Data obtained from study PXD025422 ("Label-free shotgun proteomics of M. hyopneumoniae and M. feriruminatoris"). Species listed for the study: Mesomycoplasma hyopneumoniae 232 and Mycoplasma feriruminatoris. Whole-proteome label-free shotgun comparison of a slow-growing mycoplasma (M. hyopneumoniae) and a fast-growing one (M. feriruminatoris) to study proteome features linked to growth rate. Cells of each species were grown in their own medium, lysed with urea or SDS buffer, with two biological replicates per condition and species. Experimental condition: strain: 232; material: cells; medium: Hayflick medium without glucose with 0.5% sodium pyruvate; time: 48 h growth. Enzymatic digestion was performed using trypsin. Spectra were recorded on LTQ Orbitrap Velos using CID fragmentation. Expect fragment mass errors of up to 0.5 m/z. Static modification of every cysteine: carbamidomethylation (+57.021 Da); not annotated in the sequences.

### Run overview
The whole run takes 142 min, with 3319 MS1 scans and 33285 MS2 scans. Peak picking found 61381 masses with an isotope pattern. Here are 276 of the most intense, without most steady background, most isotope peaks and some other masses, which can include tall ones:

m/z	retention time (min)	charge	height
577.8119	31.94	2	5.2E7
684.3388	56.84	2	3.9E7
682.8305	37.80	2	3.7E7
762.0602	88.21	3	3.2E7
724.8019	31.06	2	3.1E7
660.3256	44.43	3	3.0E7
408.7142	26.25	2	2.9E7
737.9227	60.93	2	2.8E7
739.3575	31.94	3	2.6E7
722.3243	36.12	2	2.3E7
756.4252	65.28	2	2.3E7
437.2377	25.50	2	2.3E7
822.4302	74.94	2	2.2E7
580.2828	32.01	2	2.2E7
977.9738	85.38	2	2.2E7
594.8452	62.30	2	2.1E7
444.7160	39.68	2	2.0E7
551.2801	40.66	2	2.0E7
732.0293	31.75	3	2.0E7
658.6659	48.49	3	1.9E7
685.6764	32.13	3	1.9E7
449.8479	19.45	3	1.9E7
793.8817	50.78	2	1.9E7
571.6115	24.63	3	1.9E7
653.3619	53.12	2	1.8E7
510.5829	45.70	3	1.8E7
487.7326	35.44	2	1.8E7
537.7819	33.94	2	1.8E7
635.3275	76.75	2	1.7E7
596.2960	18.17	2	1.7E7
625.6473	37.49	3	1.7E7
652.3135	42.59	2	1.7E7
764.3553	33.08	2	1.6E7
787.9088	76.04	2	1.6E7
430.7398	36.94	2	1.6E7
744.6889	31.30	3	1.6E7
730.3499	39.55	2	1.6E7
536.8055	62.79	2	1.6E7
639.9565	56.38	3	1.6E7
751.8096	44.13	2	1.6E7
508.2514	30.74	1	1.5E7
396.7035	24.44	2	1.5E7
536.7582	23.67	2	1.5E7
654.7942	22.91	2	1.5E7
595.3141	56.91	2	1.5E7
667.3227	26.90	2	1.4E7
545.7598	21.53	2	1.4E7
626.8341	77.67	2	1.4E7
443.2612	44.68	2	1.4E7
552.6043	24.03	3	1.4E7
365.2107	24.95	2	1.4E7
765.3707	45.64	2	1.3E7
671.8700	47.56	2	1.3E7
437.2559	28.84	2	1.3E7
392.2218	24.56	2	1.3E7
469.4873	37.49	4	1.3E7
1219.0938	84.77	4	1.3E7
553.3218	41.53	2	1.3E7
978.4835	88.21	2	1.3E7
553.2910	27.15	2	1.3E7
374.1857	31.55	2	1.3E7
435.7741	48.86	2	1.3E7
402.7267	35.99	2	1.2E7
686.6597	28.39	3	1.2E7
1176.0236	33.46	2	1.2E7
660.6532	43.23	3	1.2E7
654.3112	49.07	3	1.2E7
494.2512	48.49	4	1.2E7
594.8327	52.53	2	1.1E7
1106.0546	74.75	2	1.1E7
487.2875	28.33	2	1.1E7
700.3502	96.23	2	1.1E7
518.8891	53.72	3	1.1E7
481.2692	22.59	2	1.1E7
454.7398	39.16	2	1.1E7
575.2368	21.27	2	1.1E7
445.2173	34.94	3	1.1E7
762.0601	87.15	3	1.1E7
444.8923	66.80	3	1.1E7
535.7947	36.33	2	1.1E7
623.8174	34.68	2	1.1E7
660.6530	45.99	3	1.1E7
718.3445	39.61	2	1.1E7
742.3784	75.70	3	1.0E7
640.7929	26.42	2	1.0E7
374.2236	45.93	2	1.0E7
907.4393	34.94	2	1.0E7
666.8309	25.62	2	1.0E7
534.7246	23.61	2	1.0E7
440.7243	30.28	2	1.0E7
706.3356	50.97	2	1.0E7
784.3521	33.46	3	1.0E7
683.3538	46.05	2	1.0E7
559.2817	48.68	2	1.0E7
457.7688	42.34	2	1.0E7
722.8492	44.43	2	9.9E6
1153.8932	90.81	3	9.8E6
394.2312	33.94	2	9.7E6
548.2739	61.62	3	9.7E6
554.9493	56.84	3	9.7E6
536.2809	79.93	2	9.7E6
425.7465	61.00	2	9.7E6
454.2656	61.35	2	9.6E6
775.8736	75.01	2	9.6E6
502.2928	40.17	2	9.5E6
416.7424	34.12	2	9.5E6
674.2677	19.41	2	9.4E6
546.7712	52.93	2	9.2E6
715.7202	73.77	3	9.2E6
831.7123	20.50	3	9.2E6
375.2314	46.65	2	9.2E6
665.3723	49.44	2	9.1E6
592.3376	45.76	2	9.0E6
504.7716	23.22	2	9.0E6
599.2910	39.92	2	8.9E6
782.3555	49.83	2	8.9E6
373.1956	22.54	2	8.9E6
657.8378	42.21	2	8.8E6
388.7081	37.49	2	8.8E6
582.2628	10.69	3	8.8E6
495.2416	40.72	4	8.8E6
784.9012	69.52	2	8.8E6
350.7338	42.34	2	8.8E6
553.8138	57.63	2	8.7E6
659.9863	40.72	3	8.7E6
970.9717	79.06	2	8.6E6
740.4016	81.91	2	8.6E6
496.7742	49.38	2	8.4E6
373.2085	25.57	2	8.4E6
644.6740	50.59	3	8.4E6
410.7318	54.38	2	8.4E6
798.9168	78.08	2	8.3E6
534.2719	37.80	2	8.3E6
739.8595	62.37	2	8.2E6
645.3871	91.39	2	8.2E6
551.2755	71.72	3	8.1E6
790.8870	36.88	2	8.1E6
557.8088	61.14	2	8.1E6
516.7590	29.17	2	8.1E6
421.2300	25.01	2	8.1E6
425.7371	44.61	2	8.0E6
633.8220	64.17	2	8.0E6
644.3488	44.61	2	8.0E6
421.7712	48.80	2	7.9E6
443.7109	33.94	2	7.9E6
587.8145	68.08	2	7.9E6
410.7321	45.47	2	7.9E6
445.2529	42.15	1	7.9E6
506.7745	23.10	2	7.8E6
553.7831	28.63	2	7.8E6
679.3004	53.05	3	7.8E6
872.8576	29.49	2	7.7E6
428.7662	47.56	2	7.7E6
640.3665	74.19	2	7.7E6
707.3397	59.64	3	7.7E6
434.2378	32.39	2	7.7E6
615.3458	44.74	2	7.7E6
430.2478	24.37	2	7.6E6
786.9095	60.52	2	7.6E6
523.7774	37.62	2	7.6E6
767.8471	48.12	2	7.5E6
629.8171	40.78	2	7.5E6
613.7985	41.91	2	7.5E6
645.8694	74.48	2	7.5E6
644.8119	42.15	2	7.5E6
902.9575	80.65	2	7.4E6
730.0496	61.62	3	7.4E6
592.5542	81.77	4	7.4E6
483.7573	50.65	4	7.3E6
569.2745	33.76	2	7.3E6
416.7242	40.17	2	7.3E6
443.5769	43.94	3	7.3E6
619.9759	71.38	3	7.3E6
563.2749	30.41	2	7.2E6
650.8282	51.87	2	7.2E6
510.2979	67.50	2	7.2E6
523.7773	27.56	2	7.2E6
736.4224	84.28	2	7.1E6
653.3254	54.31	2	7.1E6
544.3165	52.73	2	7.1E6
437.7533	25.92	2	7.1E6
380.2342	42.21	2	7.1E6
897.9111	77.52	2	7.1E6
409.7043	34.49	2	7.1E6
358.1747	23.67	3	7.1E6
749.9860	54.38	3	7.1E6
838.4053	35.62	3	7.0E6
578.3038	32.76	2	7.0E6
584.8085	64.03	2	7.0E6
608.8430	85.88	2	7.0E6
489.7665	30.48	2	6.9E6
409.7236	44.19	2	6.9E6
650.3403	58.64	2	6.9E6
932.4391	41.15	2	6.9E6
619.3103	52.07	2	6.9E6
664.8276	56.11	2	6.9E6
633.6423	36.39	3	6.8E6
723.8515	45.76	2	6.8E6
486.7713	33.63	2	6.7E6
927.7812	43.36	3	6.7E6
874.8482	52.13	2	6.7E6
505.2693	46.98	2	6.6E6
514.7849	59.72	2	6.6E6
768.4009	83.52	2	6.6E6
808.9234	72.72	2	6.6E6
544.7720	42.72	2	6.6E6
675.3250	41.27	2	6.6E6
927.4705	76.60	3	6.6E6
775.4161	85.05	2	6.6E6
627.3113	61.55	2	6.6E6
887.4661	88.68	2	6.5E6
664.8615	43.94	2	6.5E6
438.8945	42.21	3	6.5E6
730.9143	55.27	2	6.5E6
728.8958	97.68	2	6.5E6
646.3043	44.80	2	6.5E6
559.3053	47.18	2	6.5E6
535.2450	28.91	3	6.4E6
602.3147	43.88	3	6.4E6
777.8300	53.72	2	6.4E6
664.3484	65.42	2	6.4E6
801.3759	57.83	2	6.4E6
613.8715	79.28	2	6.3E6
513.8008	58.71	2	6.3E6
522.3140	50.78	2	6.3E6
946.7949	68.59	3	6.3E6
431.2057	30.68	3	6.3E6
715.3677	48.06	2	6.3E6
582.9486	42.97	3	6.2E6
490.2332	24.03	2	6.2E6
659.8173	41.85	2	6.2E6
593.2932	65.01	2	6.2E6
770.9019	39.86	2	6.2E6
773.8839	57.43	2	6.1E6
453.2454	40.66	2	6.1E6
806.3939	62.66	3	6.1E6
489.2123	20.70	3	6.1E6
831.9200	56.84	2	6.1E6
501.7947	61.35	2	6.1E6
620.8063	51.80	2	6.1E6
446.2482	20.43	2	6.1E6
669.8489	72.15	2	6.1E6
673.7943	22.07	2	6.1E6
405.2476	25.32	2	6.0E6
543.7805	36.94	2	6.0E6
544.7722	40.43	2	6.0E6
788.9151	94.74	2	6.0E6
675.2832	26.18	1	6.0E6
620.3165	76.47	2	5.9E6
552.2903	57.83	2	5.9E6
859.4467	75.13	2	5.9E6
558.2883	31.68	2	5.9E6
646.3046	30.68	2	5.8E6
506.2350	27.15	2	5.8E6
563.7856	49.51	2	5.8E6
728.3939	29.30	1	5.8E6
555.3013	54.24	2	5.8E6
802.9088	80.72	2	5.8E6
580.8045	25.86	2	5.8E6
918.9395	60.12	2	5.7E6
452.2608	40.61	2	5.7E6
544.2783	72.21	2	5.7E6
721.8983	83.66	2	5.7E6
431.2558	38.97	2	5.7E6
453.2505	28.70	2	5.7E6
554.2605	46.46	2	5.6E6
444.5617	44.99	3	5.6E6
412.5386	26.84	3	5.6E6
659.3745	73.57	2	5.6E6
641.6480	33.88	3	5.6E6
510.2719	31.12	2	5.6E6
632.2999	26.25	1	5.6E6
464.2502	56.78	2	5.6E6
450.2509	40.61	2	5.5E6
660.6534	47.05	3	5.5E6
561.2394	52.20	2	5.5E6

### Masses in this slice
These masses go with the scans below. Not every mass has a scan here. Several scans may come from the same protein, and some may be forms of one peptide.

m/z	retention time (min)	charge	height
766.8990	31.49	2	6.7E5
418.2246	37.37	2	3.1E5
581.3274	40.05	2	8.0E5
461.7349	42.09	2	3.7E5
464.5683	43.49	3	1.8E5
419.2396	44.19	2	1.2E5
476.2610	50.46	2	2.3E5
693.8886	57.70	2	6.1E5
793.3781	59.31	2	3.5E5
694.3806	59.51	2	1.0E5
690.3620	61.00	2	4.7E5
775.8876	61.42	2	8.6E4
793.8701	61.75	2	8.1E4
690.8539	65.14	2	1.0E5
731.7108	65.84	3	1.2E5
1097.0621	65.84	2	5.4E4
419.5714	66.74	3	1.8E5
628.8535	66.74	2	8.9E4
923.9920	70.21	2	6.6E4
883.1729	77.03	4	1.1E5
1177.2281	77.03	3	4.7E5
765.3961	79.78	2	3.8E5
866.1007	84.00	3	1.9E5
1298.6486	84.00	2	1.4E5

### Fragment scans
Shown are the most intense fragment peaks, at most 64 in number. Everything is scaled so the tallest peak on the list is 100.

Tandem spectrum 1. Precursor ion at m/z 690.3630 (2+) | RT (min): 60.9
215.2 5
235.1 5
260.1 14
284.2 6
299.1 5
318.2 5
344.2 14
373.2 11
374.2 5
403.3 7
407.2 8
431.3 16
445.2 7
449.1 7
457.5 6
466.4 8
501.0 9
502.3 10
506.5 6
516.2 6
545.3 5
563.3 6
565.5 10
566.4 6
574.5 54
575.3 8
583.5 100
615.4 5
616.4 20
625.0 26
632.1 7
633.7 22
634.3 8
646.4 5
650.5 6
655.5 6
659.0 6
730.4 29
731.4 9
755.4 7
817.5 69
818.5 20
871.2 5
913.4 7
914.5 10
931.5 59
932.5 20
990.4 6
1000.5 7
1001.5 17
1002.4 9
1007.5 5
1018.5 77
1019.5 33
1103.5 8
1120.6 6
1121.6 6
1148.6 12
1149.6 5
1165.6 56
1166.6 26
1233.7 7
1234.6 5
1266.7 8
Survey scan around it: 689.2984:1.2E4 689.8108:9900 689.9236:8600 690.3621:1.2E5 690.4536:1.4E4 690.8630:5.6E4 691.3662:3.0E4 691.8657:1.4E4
Proposed sequence: ITFSNSNNEILK, near certain
Peaks accounted for: y2+ = 260.1; y3+ = 373.2; y4+ = 502.3; y5+ = 616.4; y6+ = 730.4; y7+ = 817.5; y8+ = 931.5; y8++ = 466.4; y9+ = 1018.5; y10+ = 1165.6; y10++ = 583.5; y11+ = 1266.7; y11++ = 633.7; b2+ = 215.2; b4+ = 449.1; b5+ = 563.3; b9+ = 1007.5; b10+ = 1120.6; b11+ = 1233.7; y8-H2O+ = 913.4; y8-NH3+ = 914.5; y9-H2O+ = 1000.5; y9-NH3+ = 1001.5; y9-H2O++ = 501.0; y10-NH3+ = 1148.6; y10-H2O++ = 574.5; y11-H2O++ = 625.0; b3-H2O+ = 344.2; b4-H2O+ = 431.3; b5-H2O+ = 545.3; b9-NH3+ = 990.4; b10-NH3+ = 1103.5; y6+ iso1 = 731.4; y7+ iso1 = 818.5; y8+ iso1 = 932.5; y9-NH3+ iso1 = 1002.4; y9+ iso1 = 1019.5; y10-NH3+ iso1 = 1149.6; y10+ iso1 = 1166.6; b11+ iso1 = 1234.6

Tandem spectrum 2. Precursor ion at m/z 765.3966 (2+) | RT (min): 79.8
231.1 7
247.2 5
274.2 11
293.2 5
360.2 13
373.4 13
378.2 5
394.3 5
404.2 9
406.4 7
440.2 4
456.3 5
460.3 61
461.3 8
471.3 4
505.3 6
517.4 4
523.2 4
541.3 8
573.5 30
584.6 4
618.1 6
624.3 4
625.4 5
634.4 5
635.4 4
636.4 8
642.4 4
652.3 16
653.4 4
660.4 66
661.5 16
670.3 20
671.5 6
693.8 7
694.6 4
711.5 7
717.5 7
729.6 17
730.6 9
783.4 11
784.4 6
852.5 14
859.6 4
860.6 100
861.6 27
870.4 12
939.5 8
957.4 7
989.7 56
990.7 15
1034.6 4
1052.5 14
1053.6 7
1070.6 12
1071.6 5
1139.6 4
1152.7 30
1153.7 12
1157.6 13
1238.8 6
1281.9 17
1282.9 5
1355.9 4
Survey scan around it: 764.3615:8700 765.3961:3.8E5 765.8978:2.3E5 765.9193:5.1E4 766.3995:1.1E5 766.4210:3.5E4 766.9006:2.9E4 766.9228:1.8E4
Proposed sequence: FTEYEISSLSVVR, near certain
Peaks accounted for: y2+ = 274.2; y3+ = 373.4; y4+ = 460.3; y5+ = 573.5; y6+ = 660.4; y8+ = 860.6; y9+ = 989.7; y10+ = 1152.7; y11+ = 1281.9; b3+ = 378.2; b4+ = 541.3; b5+ = 670.3; b6+ = 783.4; b7+ = 870.4; b8+ = 957.4; b9+ = 1070.6; b10+ = 1157.6; b12+ = 1355.9; b3-H2O+ = 360.2; b4-H2O+ = 523.2; b5-H2O+ = 652.3; b7-H2O+ = 852.5; b8-H2O+ = 939.5; b9-H2O+ = 1052.5; b10-H2O+ = 1139.6; b11-H2O+ = 1238.8; y4+ iso1 = 461.3; b5-H2O+ iso1 = 653.4; y6+ iso1 = 661.5; b5+ iso1 = 671.5; b6+ iso1 = 784.4; y8+ iso1 = 861.6; y9+ iso1 = 990.7; b9-H2O+ iso1 = 1053.6; b9+ iso1 = 1071.6; y10+ iso1 = 1153.7; y11+ iso1 = 1282.9

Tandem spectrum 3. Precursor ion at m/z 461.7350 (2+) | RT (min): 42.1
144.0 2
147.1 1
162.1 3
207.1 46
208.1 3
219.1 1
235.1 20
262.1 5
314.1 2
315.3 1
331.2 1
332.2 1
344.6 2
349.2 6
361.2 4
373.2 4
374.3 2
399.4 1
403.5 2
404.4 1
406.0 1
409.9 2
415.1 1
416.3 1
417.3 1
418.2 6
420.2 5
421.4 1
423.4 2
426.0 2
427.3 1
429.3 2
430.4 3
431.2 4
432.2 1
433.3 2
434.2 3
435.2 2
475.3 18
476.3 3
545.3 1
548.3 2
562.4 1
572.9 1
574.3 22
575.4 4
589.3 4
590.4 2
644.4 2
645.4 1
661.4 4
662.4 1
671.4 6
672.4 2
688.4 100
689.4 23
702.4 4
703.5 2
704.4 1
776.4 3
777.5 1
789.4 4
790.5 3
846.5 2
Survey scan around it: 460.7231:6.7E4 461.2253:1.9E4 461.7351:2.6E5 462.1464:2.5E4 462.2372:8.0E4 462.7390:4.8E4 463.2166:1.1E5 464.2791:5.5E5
Proposed sequence: SFNVNVDK, near certain
Peaks accounted for: y2+ = 262.1; y3+ = 361.2; y4+ = 475.3; y5+ = 574.3; y6+ = 688.4; y7++ = 418.2; b2+ = 235.1; b3+ = 349.2; b6+ = 661.4; b7+ = 776.4; y6-NH3+ = 671.4; b4-NH3+ = 431.2; a2+ = 207.1; a4+ = 420.2; b4-NH3+ iso1 = 432.2; y4+ iso1 = 476.3; y5+ iso1 = 575.4; b6+ iso1 = 662.4; y6-NH3+ iso1 = 672.4; y6+ iso1 = 689.4; b7+ iso1 = 777.5

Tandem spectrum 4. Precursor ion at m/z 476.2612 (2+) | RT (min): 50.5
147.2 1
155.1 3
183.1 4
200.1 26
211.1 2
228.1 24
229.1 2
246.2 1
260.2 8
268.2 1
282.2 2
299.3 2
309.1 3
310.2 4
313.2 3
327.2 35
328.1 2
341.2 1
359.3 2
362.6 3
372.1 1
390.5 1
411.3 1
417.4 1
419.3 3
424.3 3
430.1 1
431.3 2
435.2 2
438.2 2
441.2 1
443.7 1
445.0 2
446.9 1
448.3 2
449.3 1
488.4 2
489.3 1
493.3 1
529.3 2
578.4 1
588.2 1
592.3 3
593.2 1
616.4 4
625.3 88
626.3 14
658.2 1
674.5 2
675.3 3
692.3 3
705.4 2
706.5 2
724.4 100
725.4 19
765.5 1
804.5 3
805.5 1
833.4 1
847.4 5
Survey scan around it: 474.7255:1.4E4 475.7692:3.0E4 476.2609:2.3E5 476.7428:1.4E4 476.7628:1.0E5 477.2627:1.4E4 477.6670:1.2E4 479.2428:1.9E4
Proposed sequence: NLVYSDIK, near certain
Peaks accounted for: y2+ = 260.2; y5+ = 625.3; y5++ = 313.2; y6+ = 724.4; y6++ = 362.6; y7++ = 419.3; b2+ = 228.1; b3+ = 327.2; b6+ = 692.3; b3-NH3+ = 310.2; b6-NH3+ = 675.3; a2+ = 200.1; y5+ iso1 = 626.3; y6+ iso1 = 725.4

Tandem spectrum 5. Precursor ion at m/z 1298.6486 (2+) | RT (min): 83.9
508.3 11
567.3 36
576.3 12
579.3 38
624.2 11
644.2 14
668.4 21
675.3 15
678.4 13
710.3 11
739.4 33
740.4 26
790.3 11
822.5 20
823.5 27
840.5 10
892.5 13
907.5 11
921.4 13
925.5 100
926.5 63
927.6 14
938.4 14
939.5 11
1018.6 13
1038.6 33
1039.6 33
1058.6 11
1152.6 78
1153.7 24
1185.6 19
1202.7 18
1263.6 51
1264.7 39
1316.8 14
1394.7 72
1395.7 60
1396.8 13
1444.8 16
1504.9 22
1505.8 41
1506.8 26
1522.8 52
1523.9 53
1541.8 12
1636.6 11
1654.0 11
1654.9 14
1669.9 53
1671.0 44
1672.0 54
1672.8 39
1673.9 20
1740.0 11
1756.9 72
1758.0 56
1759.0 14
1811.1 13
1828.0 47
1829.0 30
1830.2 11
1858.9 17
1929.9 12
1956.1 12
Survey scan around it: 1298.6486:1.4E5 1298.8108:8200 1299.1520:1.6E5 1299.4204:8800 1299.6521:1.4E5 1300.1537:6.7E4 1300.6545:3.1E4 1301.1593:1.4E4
Proposed sequence: VAIENNQASFQIENLGEATGYTVK, near certain
Peaks accounted for: y5+ = 567.3; y6+ = 668.4; y7+ = 739.4; y9+ = 925.5; y10+ = 1038.6; y11+ = 1152.6; y13+ = 1394.7; y14+ = 1522.8; y15+ = 1669.9; y16+ = 1756.9; y17+ = 1828.0; y18+ = 1956.1; b8+ = 840.5; b11+ = 1202.7; b13+ = 1444.8; b15+ = 1672.0; y9-H2O+ = 907.5; y14-NH3+ = 1505.8; b6-NH3+ = 624.2; b8-H2O+ = 822.5; b8-NH3+ = 823.5; b11-NH3+ = 1185.6; b14-NH3+ = 1541.8; b15-NH3+ = 1654.9; y9+ iso1 = 926.5; y11+ iso1 = 1153.7; y13+ iso1 = 1395.7; y14-NH3+ iso1 = 1506.8; y14+ iso1 = 1523.9; y15+ iso1 = 1671.0; b15+ iso1 = 1672.8; y16+ iso1 = 1758.0; y17+ iso1 = 1829.0

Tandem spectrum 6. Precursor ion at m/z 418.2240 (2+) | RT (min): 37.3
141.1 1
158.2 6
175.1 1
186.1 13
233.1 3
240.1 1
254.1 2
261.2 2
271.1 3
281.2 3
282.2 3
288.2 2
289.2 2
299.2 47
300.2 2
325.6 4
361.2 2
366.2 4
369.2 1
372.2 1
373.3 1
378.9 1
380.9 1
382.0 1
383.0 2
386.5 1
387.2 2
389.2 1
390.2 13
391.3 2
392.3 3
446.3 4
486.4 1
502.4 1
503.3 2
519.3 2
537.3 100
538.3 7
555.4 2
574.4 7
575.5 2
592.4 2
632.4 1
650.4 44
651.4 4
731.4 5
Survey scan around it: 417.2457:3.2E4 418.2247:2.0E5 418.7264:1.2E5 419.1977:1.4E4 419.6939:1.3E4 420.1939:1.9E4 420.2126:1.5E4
Proposed sequence: NAIFTNR, near certain
Peaks accounted for: y2+ = 289.2; y3+ = 390.2; y4+ = 537.3; y5+ = 650.4; y6++ = 361.2; b2+ = 186.1; b3+ = 299.2; b4+ = 446.3; b3-H2O+ = 281.2; b3-NH3+ = 282.2; y3+ iso1 = 391.3; y4+ iso1 = 538.3; y5+ iso1 = 651.4

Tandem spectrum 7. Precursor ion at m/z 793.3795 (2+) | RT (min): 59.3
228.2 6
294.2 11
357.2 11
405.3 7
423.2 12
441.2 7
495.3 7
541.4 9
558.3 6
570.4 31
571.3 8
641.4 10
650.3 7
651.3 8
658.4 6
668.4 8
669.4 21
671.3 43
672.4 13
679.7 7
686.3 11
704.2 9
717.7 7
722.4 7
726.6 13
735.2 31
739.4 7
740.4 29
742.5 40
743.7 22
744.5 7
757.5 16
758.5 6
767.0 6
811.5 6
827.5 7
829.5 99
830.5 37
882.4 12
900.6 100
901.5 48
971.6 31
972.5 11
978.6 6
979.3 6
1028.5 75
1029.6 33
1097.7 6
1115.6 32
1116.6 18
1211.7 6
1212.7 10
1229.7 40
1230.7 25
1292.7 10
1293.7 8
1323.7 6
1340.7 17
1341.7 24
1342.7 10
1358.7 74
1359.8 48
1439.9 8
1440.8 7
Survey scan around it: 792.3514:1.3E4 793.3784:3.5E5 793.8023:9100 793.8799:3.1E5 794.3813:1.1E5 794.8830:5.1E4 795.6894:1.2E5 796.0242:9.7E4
Proposed sequence: VQENSGAASATFEFK, near certain
Peaks accounted for: y2+ = 294.2; y3+ = 423.2; y4+ = 570.4; y6+ = 742.5; y7+ = 829.5; y8+ = 900.6; y9+ = 971.6; y10+ = 1028.5; y11+ = 1115.6; y12+ = 1229.7; y13+ = 1358.7; b2+ = 228.2; b3+ = 357.2; b5+ = 558.3; b7+ = 686.3; b8+ = 757.5; b13+ = 1292.7; b14+ = 1439.9; y3-H2O+ = 405.3; y7-H2O+ = 811.5; y8-H2O+ = 882.4; y11-H2O+ = 1097.7; y12-H2O+ = 1211.7; y12-NH3+ = 1212.7; y13-H2O+ = 1340.7; y13-NH3+ = 1341.7; b5-NH3+ = 541.4; b7-H2O+ = 668.4; b7-NH3+ = 669.4; b8-H2O+ = 739.4; b8-NH3+ = 740.4; b9-NH3+ = 827.5; a7+ = 658.4; y4+ iso1 = 571.3; b8+ iso1 = 758.5; y7+ iso1 = 830.5; y8+ iso1 = 901.5; y9+ iso1 = 972.5; y10+ iso1 = 1029.6; y11+ iso1 = 1116.6; y12+ iso1 = 1230.7; b13+ iso1 = 1293.7; y13-NH3+ iso1 = 1342.7; y13+ iso1 = 1359.8; b14+ iso1 = 1440.8

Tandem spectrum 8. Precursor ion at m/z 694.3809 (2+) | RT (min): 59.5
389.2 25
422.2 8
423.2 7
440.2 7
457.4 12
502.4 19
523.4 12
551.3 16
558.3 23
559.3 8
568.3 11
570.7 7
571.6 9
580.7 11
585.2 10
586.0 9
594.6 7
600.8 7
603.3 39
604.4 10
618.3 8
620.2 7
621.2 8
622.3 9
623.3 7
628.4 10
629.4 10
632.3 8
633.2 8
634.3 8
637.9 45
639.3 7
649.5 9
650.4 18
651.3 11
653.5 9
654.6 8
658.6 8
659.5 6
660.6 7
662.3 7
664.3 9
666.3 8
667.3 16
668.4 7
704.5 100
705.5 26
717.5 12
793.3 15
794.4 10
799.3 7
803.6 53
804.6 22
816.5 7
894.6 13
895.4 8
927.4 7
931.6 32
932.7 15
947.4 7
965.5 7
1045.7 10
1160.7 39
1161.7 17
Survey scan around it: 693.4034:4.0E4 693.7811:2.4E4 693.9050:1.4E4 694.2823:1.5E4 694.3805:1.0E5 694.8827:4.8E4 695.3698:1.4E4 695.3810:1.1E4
Proposed sequence: LNN[Deamidated]NQVTTLTLR, likely; else LN[Deamidated]NNQVTTLTLR, long shot; else LNNN[Deamidated]QVTTLTLR, long shot
Peaks accounted for (best match): y3+ = 389.2; y4+ = 502.4; y5+ = 603.3; y6+ = 704.5; y7+ = 803.6; y8+ = 931.6; y9+ = 1045.7; y9++ = 523.4; y10+ = 1160.7; y11++ = 637.9; b5+ = 585.2; b4-NH3+ = 440.2; b5-NH3+ = 568.3; b6-H2O+ = 666.3; b6-NH3+ = 667.3; y8-H2O++ or b4+ = 457.4; y5+ iso1 = 604.4; b6-NH3+ iso1 = 668.4; y6+ iso1 = 705.5; y7+ iso1 = 804.6; y8+ iso1 = 932.7; y10+ iso1 = 1161.7

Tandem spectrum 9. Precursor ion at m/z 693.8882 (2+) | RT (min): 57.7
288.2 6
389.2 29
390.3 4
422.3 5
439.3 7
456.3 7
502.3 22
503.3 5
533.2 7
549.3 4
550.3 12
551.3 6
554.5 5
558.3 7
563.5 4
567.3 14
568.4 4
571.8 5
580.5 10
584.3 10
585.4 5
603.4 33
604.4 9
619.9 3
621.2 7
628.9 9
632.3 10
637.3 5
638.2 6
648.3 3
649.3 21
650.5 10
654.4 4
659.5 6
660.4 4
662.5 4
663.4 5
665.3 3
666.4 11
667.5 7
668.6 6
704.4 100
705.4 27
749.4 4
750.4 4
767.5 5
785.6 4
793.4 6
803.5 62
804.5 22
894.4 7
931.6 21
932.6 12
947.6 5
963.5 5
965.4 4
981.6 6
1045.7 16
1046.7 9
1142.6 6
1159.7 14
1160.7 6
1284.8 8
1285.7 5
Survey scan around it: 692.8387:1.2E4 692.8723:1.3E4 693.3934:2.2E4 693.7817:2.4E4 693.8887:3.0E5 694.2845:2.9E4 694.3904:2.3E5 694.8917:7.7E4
Proposed sequence: LNNNQVTTLTLR, near certain
Peaks accounted for: y2+ = 288.2; y3+ = 389.2; y4+ = 502.3; y5+ = 603.4; y6+ = 704.4; y7+ = 803.5; y8+ = 931.6; y9+ = 1045.7; y10+ = 1159.7; y10++ = 580.5; y11++ = 637.3; b4+ = 456.3; b5+ = 584.3; y7-H2O+ = 785.6; y10-NH3+ = 1142.6; b4-NH3+ = 439.3; b5-NH3+ = 567.3; b6-H2O+ = 665.3; b6-NH3+ = 666.4; b7-NH3+ = 767.5; b9-NH3+ = 981.6; y3+ iso1 = 390.3; y4+ iso1 = 503.3; b5-NH3+ iso1 = 568.4; y5+ iso1 = 604.4; y6+ iso1 = 705.4; y7+ iso1 = 804.5; y8+ iso1 = 932.6; y9+ iso1 = 1046.7; y10+ iso1 = 1160.7

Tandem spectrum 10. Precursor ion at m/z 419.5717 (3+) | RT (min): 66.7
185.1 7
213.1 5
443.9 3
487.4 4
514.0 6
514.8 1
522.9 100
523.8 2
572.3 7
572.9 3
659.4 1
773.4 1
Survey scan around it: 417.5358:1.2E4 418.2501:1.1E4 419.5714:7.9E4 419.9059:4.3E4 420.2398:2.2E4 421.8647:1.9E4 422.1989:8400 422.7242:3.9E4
Proposed sequence: LVASLNFDHLK, near certain
Peaks accounted for: y5+ = 659.4; y6+ = 773.4; y7++ = 443.9; y8++ = 487.4; y9++ = 522.9; y10++ = 572.3; b2+ = 213.1; y9-H2O++ = 514.0; a2+ = 185.1

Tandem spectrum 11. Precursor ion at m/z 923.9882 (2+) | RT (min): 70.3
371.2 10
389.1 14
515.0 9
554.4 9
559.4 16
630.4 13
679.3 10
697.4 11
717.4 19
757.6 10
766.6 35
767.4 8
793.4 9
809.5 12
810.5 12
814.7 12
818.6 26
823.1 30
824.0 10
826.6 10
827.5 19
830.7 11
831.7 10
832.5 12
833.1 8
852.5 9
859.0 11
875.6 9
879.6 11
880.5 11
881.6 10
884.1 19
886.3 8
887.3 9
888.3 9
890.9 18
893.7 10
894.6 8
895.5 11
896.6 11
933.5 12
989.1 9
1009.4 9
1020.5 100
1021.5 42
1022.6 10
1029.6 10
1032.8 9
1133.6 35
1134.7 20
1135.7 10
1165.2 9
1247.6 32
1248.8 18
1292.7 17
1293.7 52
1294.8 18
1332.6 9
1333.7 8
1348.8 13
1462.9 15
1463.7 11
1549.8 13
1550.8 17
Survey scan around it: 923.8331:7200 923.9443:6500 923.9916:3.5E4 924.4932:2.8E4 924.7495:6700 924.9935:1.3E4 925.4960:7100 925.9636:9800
Proposed sequence: IAISNTNLSDTSAGIEIK, near certain
Peaks accounted for: y3+ = 389.1; y5+ = 559.4; y6+ = 630.4; y7+ = 717.4; y8+ = 818.6; y9+ = 933.5; y10+ = 1020.5; y11+ = 1133.6; y12+ = 1247.6; y13+ = 1348.8; y14+ = 1462.9; y15+ = 1549.8; b8+ = 827.5; b10+ = 1029.6; y15-H2O++ = 766.6; b7-NH3+ = 697.4; b8-H2O+ = 809.5; y10+ iso1 = 1021.5; y11+ iso1 = 1134.7; y12+ iso1 = 1248.8; y14+ iso1 = 1463.7

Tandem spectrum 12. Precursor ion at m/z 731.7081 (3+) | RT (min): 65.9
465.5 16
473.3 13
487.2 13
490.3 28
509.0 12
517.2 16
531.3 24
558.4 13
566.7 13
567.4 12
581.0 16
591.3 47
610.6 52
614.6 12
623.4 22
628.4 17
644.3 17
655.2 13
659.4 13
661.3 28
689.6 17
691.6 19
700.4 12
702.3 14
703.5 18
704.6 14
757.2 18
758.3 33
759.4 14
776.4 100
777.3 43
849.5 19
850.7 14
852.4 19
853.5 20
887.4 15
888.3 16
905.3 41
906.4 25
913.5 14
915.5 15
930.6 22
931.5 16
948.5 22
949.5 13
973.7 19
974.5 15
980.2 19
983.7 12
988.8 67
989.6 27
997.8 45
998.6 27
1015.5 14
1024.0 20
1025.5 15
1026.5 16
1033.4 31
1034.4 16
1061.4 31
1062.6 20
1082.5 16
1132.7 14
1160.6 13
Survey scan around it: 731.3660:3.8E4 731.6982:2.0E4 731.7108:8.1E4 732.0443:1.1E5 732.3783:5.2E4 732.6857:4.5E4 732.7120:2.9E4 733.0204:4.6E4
Proposed sequence: AQFQSVSTVIVQEGQTNQTK, near certain
Peaks accounted for: y4+ = 490.3; y5+ = 591.3; y7+ = 776.4; y8+ = 905.3; y9+ = 1033.4; y10++ = 566.7; y11++ = 623.4; y18++ = 997.8; b6+ = 661.3; b8+ = 849.5; b9+ = 948.5; b10++ = 531.3; b11+ = 1160.6; b11++ = 581.0; b16++ = 852.4; b18++ = 973.7; b19++ = 1024.0; y8-H2O+ = 887.4; y19++ or b10+ = 1061.4; y7+ iso1 = 777.3; y8+ iso1 = 906.4; b9+ iso1 = 949.5; y9+ iso1 = 1034.4

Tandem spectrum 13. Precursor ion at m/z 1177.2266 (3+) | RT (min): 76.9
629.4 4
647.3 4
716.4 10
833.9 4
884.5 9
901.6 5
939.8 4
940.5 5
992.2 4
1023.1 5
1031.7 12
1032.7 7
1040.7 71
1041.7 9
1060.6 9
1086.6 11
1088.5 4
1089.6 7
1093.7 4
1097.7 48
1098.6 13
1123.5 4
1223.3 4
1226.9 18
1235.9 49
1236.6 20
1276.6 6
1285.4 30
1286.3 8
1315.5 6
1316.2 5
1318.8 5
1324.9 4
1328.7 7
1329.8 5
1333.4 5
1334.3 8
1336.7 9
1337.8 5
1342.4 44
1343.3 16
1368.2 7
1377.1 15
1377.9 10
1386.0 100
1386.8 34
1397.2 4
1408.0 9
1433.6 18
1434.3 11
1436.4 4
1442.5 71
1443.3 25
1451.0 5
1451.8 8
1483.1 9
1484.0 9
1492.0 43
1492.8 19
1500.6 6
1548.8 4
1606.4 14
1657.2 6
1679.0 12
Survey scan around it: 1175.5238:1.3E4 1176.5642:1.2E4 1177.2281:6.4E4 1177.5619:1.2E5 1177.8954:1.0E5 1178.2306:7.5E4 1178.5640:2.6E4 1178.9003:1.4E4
Proposed sequence: FATDIVISNVEFNPSQTSGGHNQGQGQGQDLQR, near certain
Peaks accounted for: y6+ = 716.4; y8+ = 901.6; y10+ = 1086.6; y12+ = 1328.7; y16++ = 833.9; y19++ = 992.2; y20++ = 1040.7; y21++ = 1097.7; y23++ = 1235.9; y24++ = 1285.4; y25++ = 1342.4; y26++ = 1386.0; y27++ = 1442.5; y28++ = 1492.0; b6+ = 647.3; b10+ = 1060.6; b12+ = 1336.7; b27++ = 1408.0; b28++ = 1436.4; y20-H2O++ = 1031.7; y21-H2O++ = 1088.5; b6-H2O+ = 629.4; b12-H2O+ = 1318.8; y17++ or y8-NH3+ = 884.5; y26-NH3++ or y26-H2O++ = 1377.1; y12+ iso1 = 1329.8; b12+ iso1 = 1337.8

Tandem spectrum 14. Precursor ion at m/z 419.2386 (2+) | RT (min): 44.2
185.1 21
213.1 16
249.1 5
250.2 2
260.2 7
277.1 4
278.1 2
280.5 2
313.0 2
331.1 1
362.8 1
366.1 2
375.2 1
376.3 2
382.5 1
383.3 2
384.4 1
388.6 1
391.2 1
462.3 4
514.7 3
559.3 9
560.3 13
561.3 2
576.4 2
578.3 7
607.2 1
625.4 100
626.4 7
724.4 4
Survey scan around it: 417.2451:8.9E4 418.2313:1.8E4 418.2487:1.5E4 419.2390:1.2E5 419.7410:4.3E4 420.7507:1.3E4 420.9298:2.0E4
Against scan 4, this peptide measures about 114.05 Da lighter. The peaks in common include that scan's y2+, y5+ and y6+. Moved by the same mass: scan 4's b3+ to 213.1 (b2+ here), b6+ to 578.3 (b5+ here).
Proposed sequence: LVYSDIK, near certain
Peaks accounted for: y2+ = 260.2; y3+ = 375.2; y4+ = 462.3; y5+ = 625.4; y6+ = 724.4; b2+ = 213.1; b5+ = 578.3; b5-H2O+ = 560.3; a2+ = 185.1; b5-H2O+ iso1 = 561.3; y5+ iso1 = 626.4

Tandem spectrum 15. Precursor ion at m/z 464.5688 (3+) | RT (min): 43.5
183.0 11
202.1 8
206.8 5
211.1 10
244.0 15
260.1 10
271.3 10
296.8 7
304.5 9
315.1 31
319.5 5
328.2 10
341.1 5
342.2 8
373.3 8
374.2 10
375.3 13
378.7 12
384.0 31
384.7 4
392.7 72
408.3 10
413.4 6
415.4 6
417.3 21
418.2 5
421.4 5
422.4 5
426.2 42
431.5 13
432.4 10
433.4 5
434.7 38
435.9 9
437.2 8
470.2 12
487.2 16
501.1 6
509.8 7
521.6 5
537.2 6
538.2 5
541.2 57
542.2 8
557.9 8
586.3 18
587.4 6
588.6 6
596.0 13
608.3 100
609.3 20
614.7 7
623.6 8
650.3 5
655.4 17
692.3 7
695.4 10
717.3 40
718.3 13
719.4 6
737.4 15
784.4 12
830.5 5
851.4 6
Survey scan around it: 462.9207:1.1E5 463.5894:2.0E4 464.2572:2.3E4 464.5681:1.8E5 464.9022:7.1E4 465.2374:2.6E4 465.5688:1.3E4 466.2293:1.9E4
Proposed sequence: RSAPENEFSNLK, near certain
Peaks accounted for: y2+ = 260.1; y3+ = 374.2; y5+ = 608.3; y6+ = 737.4; y7+ = 851.4; y7++ = 426.2; b2+ = 244.0; b3+ = 315.1; b5+ = 541.2; b5++ = 271.3; b6+ = 655.4; b6++ = 328.2; b7+ = 784.4; b7++ = 392.7; b9++ = 509.8; y7-H2O++ = 417.3; b5+ iso1 = 542.2; y5+ iso1 = 609.3

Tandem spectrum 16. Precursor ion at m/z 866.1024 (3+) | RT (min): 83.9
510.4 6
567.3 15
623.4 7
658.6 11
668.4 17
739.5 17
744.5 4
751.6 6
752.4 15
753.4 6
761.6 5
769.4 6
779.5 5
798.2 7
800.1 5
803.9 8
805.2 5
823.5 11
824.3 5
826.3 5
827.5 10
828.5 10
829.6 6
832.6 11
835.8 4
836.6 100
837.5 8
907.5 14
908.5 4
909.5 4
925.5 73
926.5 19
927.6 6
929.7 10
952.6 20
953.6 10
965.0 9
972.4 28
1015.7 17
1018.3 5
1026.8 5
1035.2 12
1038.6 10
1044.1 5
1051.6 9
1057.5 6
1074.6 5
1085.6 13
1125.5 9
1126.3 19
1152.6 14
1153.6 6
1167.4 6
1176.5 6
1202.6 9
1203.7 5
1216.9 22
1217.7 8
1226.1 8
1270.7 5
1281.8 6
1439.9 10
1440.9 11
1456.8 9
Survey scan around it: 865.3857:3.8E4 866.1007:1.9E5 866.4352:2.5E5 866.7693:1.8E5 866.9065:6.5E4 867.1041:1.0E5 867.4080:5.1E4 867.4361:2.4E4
The same neutral mass as scan 5, in a different charge state and at about the same time. Shared peaks include scan 5's b11+, y5+, y6+, y7+, y9+, y10+ and y11+.
Proposed sequence: VAIENNQASFQIENLGEATGYTVK, near certain
Peaks accounted for: y4+ = 510.4; y5+ = 567.3; y6+ = 668.4; y7+ = 739.5; y9+ = 925.5; y10+ = 1038.6; y11+ = 1152.6; y12+ = 1281.8; b7+ = 769.4; b10+ = 1074.6; b11+ = 1202.6; b12++ = 658.6; b15++ = 836.6; b17++ = 929.7; b18++ = 965.0; b19++ = 1015.7; b20++ = 1044.1; b21++ = 1125.5; y9-H2O+ = 907.5; b6-H2O+ = 623.4; b7-NH3+ = 752.4; b8-NH3+ = 823.5; b10-NH3+ = 1057.5; b20-H2O++ = 1035.2; b23-H2O++ = 1216.9; b7-NH3+ iso1 = 753.4; b8-NH3+ iso1 = 824.3; y9+ iso1 = 926.5; y11+ iso1 = 1153.6; b11+ iso1 = 1203.7

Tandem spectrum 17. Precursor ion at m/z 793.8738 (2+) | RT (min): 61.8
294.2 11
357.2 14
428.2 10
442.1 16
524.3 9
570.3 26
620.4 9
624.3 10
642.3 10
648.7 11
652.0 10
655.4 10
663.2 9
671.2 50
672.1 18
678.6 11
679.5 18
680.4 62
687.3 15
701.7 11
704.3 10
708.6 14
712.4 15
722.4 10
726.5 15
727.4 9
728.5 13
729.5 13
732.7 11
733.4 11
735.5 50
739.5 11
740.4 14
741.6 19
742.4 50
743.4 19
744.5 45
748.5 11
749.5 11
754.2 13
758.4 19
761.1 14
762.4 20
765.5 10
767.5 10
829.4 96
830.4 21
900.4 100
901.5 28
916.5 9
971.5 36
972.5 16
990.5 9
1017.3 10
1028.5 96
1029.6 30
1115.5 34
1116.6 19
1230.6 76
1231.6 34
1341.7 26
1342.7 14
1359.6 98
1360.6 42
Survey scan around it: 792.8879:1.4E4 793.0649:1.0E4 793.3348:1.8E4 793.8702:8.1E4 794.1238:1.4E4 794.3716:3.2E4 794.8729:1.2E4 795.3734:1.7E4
Compared with scan 7, the neutral mass is about 0.99 Da heavier. Recurring here: that scan's y2+, y4+, y6+, y7+, y8+, y9+, y10+ and y11+.
Proposed sequence: VQEN[Deamidated]SGAASATFEFK, near certain
Peaks accounted for: y2+ = 294.2; y4+ = 570.3; y5+ = 671.2; y6+ = 742.4; y7+ = 829.4; y8+ = 900.4; y9+ = 971.5; y10+ = 1028.5; y11+ = 1115.5; y12+ = 1230.6; y13+ = 1359.6; y13++ = 680.4; y14++ = 744.5; b3+ = 357.2; b7+ = 687.3; b8+ = 758.4; b10+ = 916.5; y14-H2O++ = 735.5; b8-H2O+ = 740.4; y5+ iso1 = 672.1; y6+ iso1 = 743.4; y7+ iso1 = 830.4; y8+ iso1 = 901.5; y9+ iso1 = 972.5; y10+ iso1 = 1029.6; y11+ iso1 = 1116.6; y12+ iso1 = 1231.6; y13+ iso1 = 1360.6

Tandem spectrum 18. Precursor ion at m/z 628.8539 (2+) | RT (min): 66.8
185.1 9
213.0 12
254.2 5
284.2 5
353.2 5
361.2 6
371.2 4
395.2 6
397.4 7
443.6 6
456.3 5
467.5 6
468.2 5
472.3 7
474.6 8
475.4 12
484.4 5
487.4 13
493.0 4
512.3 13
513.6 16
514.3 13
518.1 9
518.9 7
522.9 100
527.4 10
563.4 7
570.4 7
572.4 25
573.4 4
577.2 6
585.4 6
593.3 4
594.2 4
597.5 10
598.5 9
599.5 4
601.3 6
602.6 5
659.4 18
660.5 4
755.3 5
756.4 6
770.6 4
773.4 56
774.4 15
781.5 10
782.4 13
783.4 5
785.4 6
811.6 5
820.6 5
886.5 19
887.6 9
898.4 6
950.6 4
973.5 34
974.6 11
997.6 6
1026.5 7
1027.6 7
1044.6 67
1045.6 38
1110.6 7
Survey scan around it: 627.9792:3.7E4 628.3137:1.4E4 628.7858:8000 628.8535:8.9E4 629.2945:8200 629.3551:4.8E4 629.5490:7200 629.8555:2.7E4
Same neutral mass as scan 10, at another charge and at about the same time. Shared peaks include that scan's b2+, y5+, y6+, y8++, y9++ and y10++.
Proposed sequence: LVASLNFDHLK, near certain
Peaks accounted for: y3+ = 397.4; y4+ = 512.3; y5+ = 659.4; y6+ = 773.4; y7+ = 886.5; y8+ = 973.5; y8++ = 487.4; y9+ = 1044.6; y9++ = 522.9; y10++ = 572.4; b2+ = 213.0; b3+ = 284.2; b4+ = 371.2; b5+ = 484.4; b9+ = 997.6; b10+ = 1110.6; y6-NH3+ = 756.4; y9-H2O+ = 1026.5; y9-NH3+ = 1027.6; b4-H2O+ = 353.2; a2+ = 185.1; a5+ = 456.3; a6+ = 570.4; y5+ iso1 = 660.5; y6+ iso1 = 774.4; y7+ iso1 = 887.6; y8+ iso1 = 974.6; y9+ iso1 = 1045.6

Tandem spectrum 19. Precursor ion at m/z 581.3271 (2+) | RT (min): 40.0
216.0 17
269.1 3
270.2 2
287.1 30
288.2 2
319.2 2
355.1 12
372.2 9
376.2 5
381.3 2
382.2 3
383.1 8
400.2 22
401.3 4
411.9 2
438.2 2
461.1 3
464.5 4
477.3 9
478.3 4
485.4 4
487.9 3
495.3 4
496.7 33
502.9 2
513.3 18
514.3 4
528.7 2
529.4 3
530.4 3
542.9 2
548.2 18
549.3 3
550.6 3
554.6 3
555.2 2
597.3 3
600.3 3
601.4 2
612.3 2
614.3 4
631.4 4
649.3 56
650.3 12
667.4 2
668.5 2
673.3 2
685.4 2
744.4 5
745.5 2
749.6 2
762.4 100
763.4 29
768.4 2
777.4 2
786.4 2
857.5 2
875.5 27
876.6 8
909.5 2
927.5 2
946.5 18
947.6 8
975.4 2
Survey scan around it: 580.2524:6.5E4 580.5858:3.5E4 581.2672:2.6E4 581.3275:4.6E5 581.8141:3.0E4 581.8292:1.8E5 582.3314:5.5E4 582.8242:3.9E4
Proposed sequence: TNAIITATGTAK, near certain
Peaks accounted for: y3+ = 319.2; y4+ = 376.2; y5+ = 477.3; y6+ = 548.2; y7+ = 649.3; y8+ = 762.4; y9+ = 875.5; y10+ = 946.5; b2+ = 216.0; b3+ = 287.1; b4+ = 400.2; b5+ = 513.3; b6+ = 614.3; b7+ = 685.4; b8+ = 786.4; y8-H2O+ = 744.4; b3-H2O+ = 269.1; b4-H2O+ = 382.2; b4-NH3+ = 383.1; b5-H2O+ = 495.3; b6-NH3+ = 597.3; b7-H2O+ = 667.4; b8-H2O+ = 768.4; b10-NH3+ = 927.5; a4+ = 372.2; a5+ = 485.4; b4+ iso1 = 401.3; b5+ iso1 = 514.3; y6+ iso1 = 549.3; y7+ iso1 = 650.3; y8-H2O+ iso1 = 745.5; y8+ iso1 = 763.4; y9+ iso1 = 876.6; y10+ iso1 = 947.6

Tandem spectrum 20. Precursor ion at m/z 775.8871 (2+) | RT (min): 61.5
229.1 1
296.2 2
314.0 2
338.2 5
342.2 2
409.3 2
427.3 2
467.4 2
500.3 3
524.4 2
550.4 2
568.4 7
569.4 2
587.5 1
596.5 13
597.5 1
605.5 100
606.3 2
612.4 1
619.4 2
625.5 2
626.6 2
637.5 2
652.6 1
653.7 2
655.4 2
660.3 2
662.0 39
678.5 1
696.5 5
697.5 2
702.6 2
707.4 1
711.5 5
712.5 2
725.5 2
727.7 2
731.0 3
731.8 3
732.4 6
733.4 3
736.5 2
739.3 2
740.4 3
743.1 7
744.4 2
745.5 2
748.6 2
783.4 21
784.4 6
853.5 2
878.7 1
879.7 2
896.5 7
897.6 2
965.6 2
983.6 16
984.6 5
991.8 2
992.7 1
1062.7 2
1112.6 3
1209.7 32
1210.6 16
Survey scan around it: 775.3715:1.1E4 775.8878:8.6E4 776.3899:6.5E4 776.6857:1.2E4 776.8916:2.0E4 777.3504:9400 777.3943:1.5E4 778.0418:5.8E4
Proposed sequence: EVLPESISQTEYR, near certain
Peaks accounted for: y2+ = 338.2; y3+ = 467.4; y5+ = 696.5; y6+ = 783.4; y7+ = 896.5; y9+ = 1112.6; y10+ = 1209.7; y10++ = 605.5; y11++ = 662.0; y12++ = 711.5; y10-H2O++ = 596.5; y12-H2O++ = 702.6; a7+ = 740.4; y8+ or b9+ = 983.6; y5+ iso1 = 697.5; y6+ iso1 = 784.4; y7+ iso1 = 897.6; y10+ iso1 = 1210.6

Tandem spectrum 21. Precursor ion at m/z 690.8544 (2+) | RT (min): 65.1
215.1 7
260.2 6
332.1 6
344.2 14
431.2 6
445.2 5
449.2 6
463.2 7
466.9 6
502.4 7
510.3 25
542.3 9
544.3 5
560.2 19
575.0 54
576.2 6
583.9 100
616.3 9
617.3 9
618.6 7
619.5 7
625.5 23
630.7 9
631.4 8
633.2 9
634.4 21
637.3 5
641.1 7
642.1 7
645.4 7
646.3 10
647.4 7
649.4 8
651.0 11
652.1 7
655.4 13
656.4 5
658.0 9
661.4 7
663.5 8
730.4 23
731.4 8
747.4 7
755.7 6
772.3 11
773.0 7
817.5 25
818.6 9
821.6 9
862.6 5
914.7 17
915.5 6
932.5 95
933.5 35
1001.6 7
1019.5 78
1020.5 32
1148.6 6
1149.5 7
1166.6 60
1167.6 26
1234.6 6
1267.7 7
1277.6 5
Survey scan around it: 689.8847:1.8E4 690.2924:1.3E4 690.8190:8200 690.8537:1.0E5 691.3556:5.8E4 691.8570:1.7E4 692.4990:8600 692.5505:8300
Proposed sequence: ITFSNSNDEILK, near certain
Peaks accounted for: y2+ = 260.2; y4+ = 502.4; y8+ = 932.5; y8++ = 466.9; y9+ = 1019.5; y9++ = 510.3; y10+ = 1166.6; y10++ = 583.9; y11+ = 1267.7; y11++ = 634.4; b2+ = 215.1; b4+ = 449.2; b11+ = 1234.6; y9-H2O+ = 1001.6; y10-H2O+ = 1148.6; y10-NH3+ = 1149.5; y10-H2O++ = 575.0; y11-H2O++ = 625.5; b3-H2O+ = 344.2; b4-H2O+ = 431.2; b6-NH3+ = 633.2; b7-NH3+ = 747.4; y8+ iso1 = 933.5; y9+ iso1 = 1020.5; y10+ iso1 = 1167.6

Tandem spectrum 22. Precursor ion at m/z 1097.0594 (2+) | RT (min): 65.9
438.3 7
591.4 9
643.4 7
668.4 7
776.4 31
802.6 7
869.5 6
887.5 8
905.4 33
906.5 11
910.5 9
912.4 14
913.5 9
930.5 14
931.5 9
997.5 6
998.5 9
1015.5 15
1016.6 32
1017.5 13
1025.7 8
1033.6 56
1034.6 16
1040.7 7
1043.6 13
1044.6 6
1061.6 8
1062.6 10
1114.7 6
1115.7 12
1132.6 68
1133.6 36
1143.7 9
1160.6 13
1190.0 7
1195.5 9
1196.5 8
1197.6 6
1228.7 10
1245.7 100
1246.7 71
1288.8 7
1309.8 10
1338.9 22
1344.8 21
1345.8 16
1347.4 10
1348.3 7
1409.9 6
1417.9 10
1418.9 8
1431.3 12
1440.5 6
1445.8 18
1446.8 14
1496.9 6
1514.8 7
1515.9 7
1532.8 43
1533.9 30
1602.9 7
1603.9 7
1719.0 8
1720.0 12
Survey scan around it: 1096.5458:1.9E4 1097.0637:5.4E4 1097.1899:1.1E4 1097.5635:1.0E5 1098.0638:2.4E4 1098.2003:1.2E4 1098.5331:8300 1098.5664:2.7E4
The same neutral mass as scan 12, in a different charge state and at about the same time. Recurring here: that scan's b11+, y5+, y7+, y8+, y9+ and y18++.
Proposed sequence: AQFQSVSTVIVQEGQTNQTK, near certain
Peaks accounted for: y5+ = 591.4; y7+ = 776.4; y8+ = 905.4; y9+ = 1033.6; y10+ = 1132.6; y11+ = 1245.7; y12+ = 1344.8; y13+ = 1445.8; y14+ = 1532.8; y16+ = 1719.0; y18++ = 997.5; b10+ = 1061.6; b11+ = 1160.6; b12+ = 1288.8; b13+ = 1417.9; b15+ = 1602.9; y8-H2O+ = 887.5; y9-H2O+ = 1015.5; y10-H2O+ = 1114.7; y11-NH3+ = 1228.7; y14-H2O+ = 1514.8; y14-NH3+ = 1515.9; b6-H2O+ = 643.4; b9-H2O+ = 930.5; b10-H2O+ = 1043.6; b11-NH3+ = 1143.7; y8+ iso1 = 906.5; y9+ iso1 = 1034.6; y10+ iso1 = 1133.6; y11+ iso1 = 1246.7; y12+ iso1 = 1345.8; b13+ iso1 = 1418.9; y13+ iso1 = 1446.8; y14+ iso1 = 1533.9; b15+ iso1 = 1603.9

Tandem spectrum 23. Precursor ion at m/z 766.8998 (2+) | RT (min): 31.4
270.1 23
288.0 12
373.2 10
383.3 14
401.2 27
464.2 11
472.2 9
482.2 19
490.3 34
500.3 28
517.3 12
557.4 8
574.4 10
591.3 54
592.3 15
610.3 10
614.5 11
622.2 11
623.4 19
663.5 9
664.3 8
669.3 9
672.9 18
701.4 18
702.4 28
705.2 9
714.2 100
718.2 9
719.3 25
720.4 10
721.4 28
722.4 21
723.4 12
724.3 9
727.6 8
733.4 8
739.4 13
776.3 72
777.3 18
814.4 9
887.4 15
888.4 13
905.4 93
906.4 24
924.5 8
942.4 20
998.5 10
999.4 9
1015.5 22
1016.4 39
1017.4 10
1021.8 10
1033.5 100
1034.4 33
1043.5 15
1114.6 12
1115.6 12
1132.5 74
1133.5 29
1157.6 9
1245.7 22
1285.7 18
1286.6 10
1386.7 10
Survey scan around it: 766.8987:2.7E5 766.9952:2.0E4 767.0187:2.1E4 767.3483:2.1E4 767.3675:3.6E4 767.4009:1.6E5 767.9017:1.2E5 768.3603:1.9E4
Compared with scan 12, the neutral mass is about 660.32 Da lighter. The peaks in common include that scan's y4+, y5+, y7+, y8+, y9+ and y11++. Moved by the same mass: scan 12's b9+ to 288.0 (b3+ here), b11+ to 500.3 (b5+ here).
Proposed sequence: STVIVQEGQTNQTK, near certain
Peaks accounted for: y4+ = 490.3; y5+ = 591.3; y6+ = 719.3; y7+ = 776.3; y8+ = 905.4; y9+ = 1033.5; y9++ = 517.3; y10+ = 1132.5; y11+ = 1245.7; y11++ = 623.4; y12++ = 672.9; b3+ = 288.0; b4+ = 401.2; b5+ = 500.3; b8+ = 814.4; b9+ = 942.4; b10+ = 1043.5; b11+ = 1157.6; b12+ = 1285.7; b13+ = 1386.7; y8-H2O+ = 887.4; y9-NH3+ = 1016.4; b3-H2O+ = 270.1; b4-H2O+ = 383.3; b5-H2O+ = 482.2; b6-H2O+ = 610.3; b7-H2O+ = 739.4; b9-H2O+ = 924.5; a4+ = 373.2; a5+ or y4-H2O+ = 472.2; y9-H2O+ or a10+ = 1015.5; y5+ iso1 = 592.3; y6+ iso1 = 720.4; y7+ iso1 = 777.3; y8+ iso1 = 906.4; y9-NH3+ iso1 = 1017.4; y9+ iso1 = 1034.4; y10+ iso1 = 1133.5; b12+ iso1 = 1286.6

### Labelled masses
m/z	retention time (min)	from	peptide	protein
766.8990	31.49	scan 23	STVIVQEGQTNQTK	mhp447
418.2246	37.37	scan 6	NAIFTNR	mhp447
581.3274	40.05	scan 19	TNAIITATGTAK	mhp447
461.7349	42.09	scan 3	SFNVNVDK	mhp447
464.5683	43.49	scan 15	RSAPENEFSNLK	mhp447
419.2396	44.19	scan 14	LVYSDIK	mhp447
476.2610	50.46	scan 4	NLVYSDIK	mhp447
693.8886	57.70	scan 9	LNNNQVTTLTLR	mhp447
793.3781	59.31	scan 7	VQENSGAASATFEFK	mhp447
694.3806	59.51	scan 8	LNN[Deamidated]NQVTTLTLR (site uncertain)	mhp447
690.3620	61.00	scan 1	ITFSNSNNEILK	mhp447
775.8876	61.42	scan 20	EVLPESISQTEYR	mhp447
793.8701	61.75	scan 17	VQEN[Deamidated]SGAASATFEFK	mhp447
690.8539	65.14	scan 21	ITFSNSNDEILK	mhp447 (or a close relative)
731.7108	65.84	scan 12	AQFQSVSTVIVQEGQTNQTK	mhp447
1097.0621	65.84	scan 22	AQFQSVSTVIVQEGQTNQTK	mhp447
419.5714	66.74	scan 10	LVASLNFDHLK	mhp447
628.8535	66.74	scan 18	LVASLNFDHLK	mhp447
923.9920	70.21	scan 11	IAISNTNLSDTSAGIEIK	mhp447
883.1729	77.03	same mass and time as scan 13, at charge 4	FATDIVISNVEFNPSQTSGGHNQGQGQGQDLQR	mhp447
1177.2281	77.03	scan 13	FATDIVISNVEFNPSQTSGGHNQGQGQGQDLQR	mhp447
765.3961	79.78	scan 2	FTEYEISSLSVVR	mhp447
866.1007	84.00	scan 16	VAIENNQASFQIENLGEATGYTVK	mhp447
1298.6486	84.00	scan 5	VAIENNQASFQIENLGEATGYTVK	mhp447

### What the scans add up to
- Scans 1, 2, 3, 4, 5, 6, 7, 8, 9, 10, 11, 12, 13, 14, 15, 16, 17, 18, 19, 20, 21, 22 and 23: 18 peptides of DUF1410 domain-containing protein (mhp447, Q600K8, Mesomycoplasma hyopneumoniae). These scans cover residues 1204-1215, 1262-1269, 1274-1281, 1316-1335, 1347-1357, 1373-1379, 1420-1452, 1458-1481, 1495-1509, 1515-1527, 1614-1637, 1654-1665, 1707-1724 and 1820-1832 of its 3969 residues. 1 of the peptides could also come from a close relative.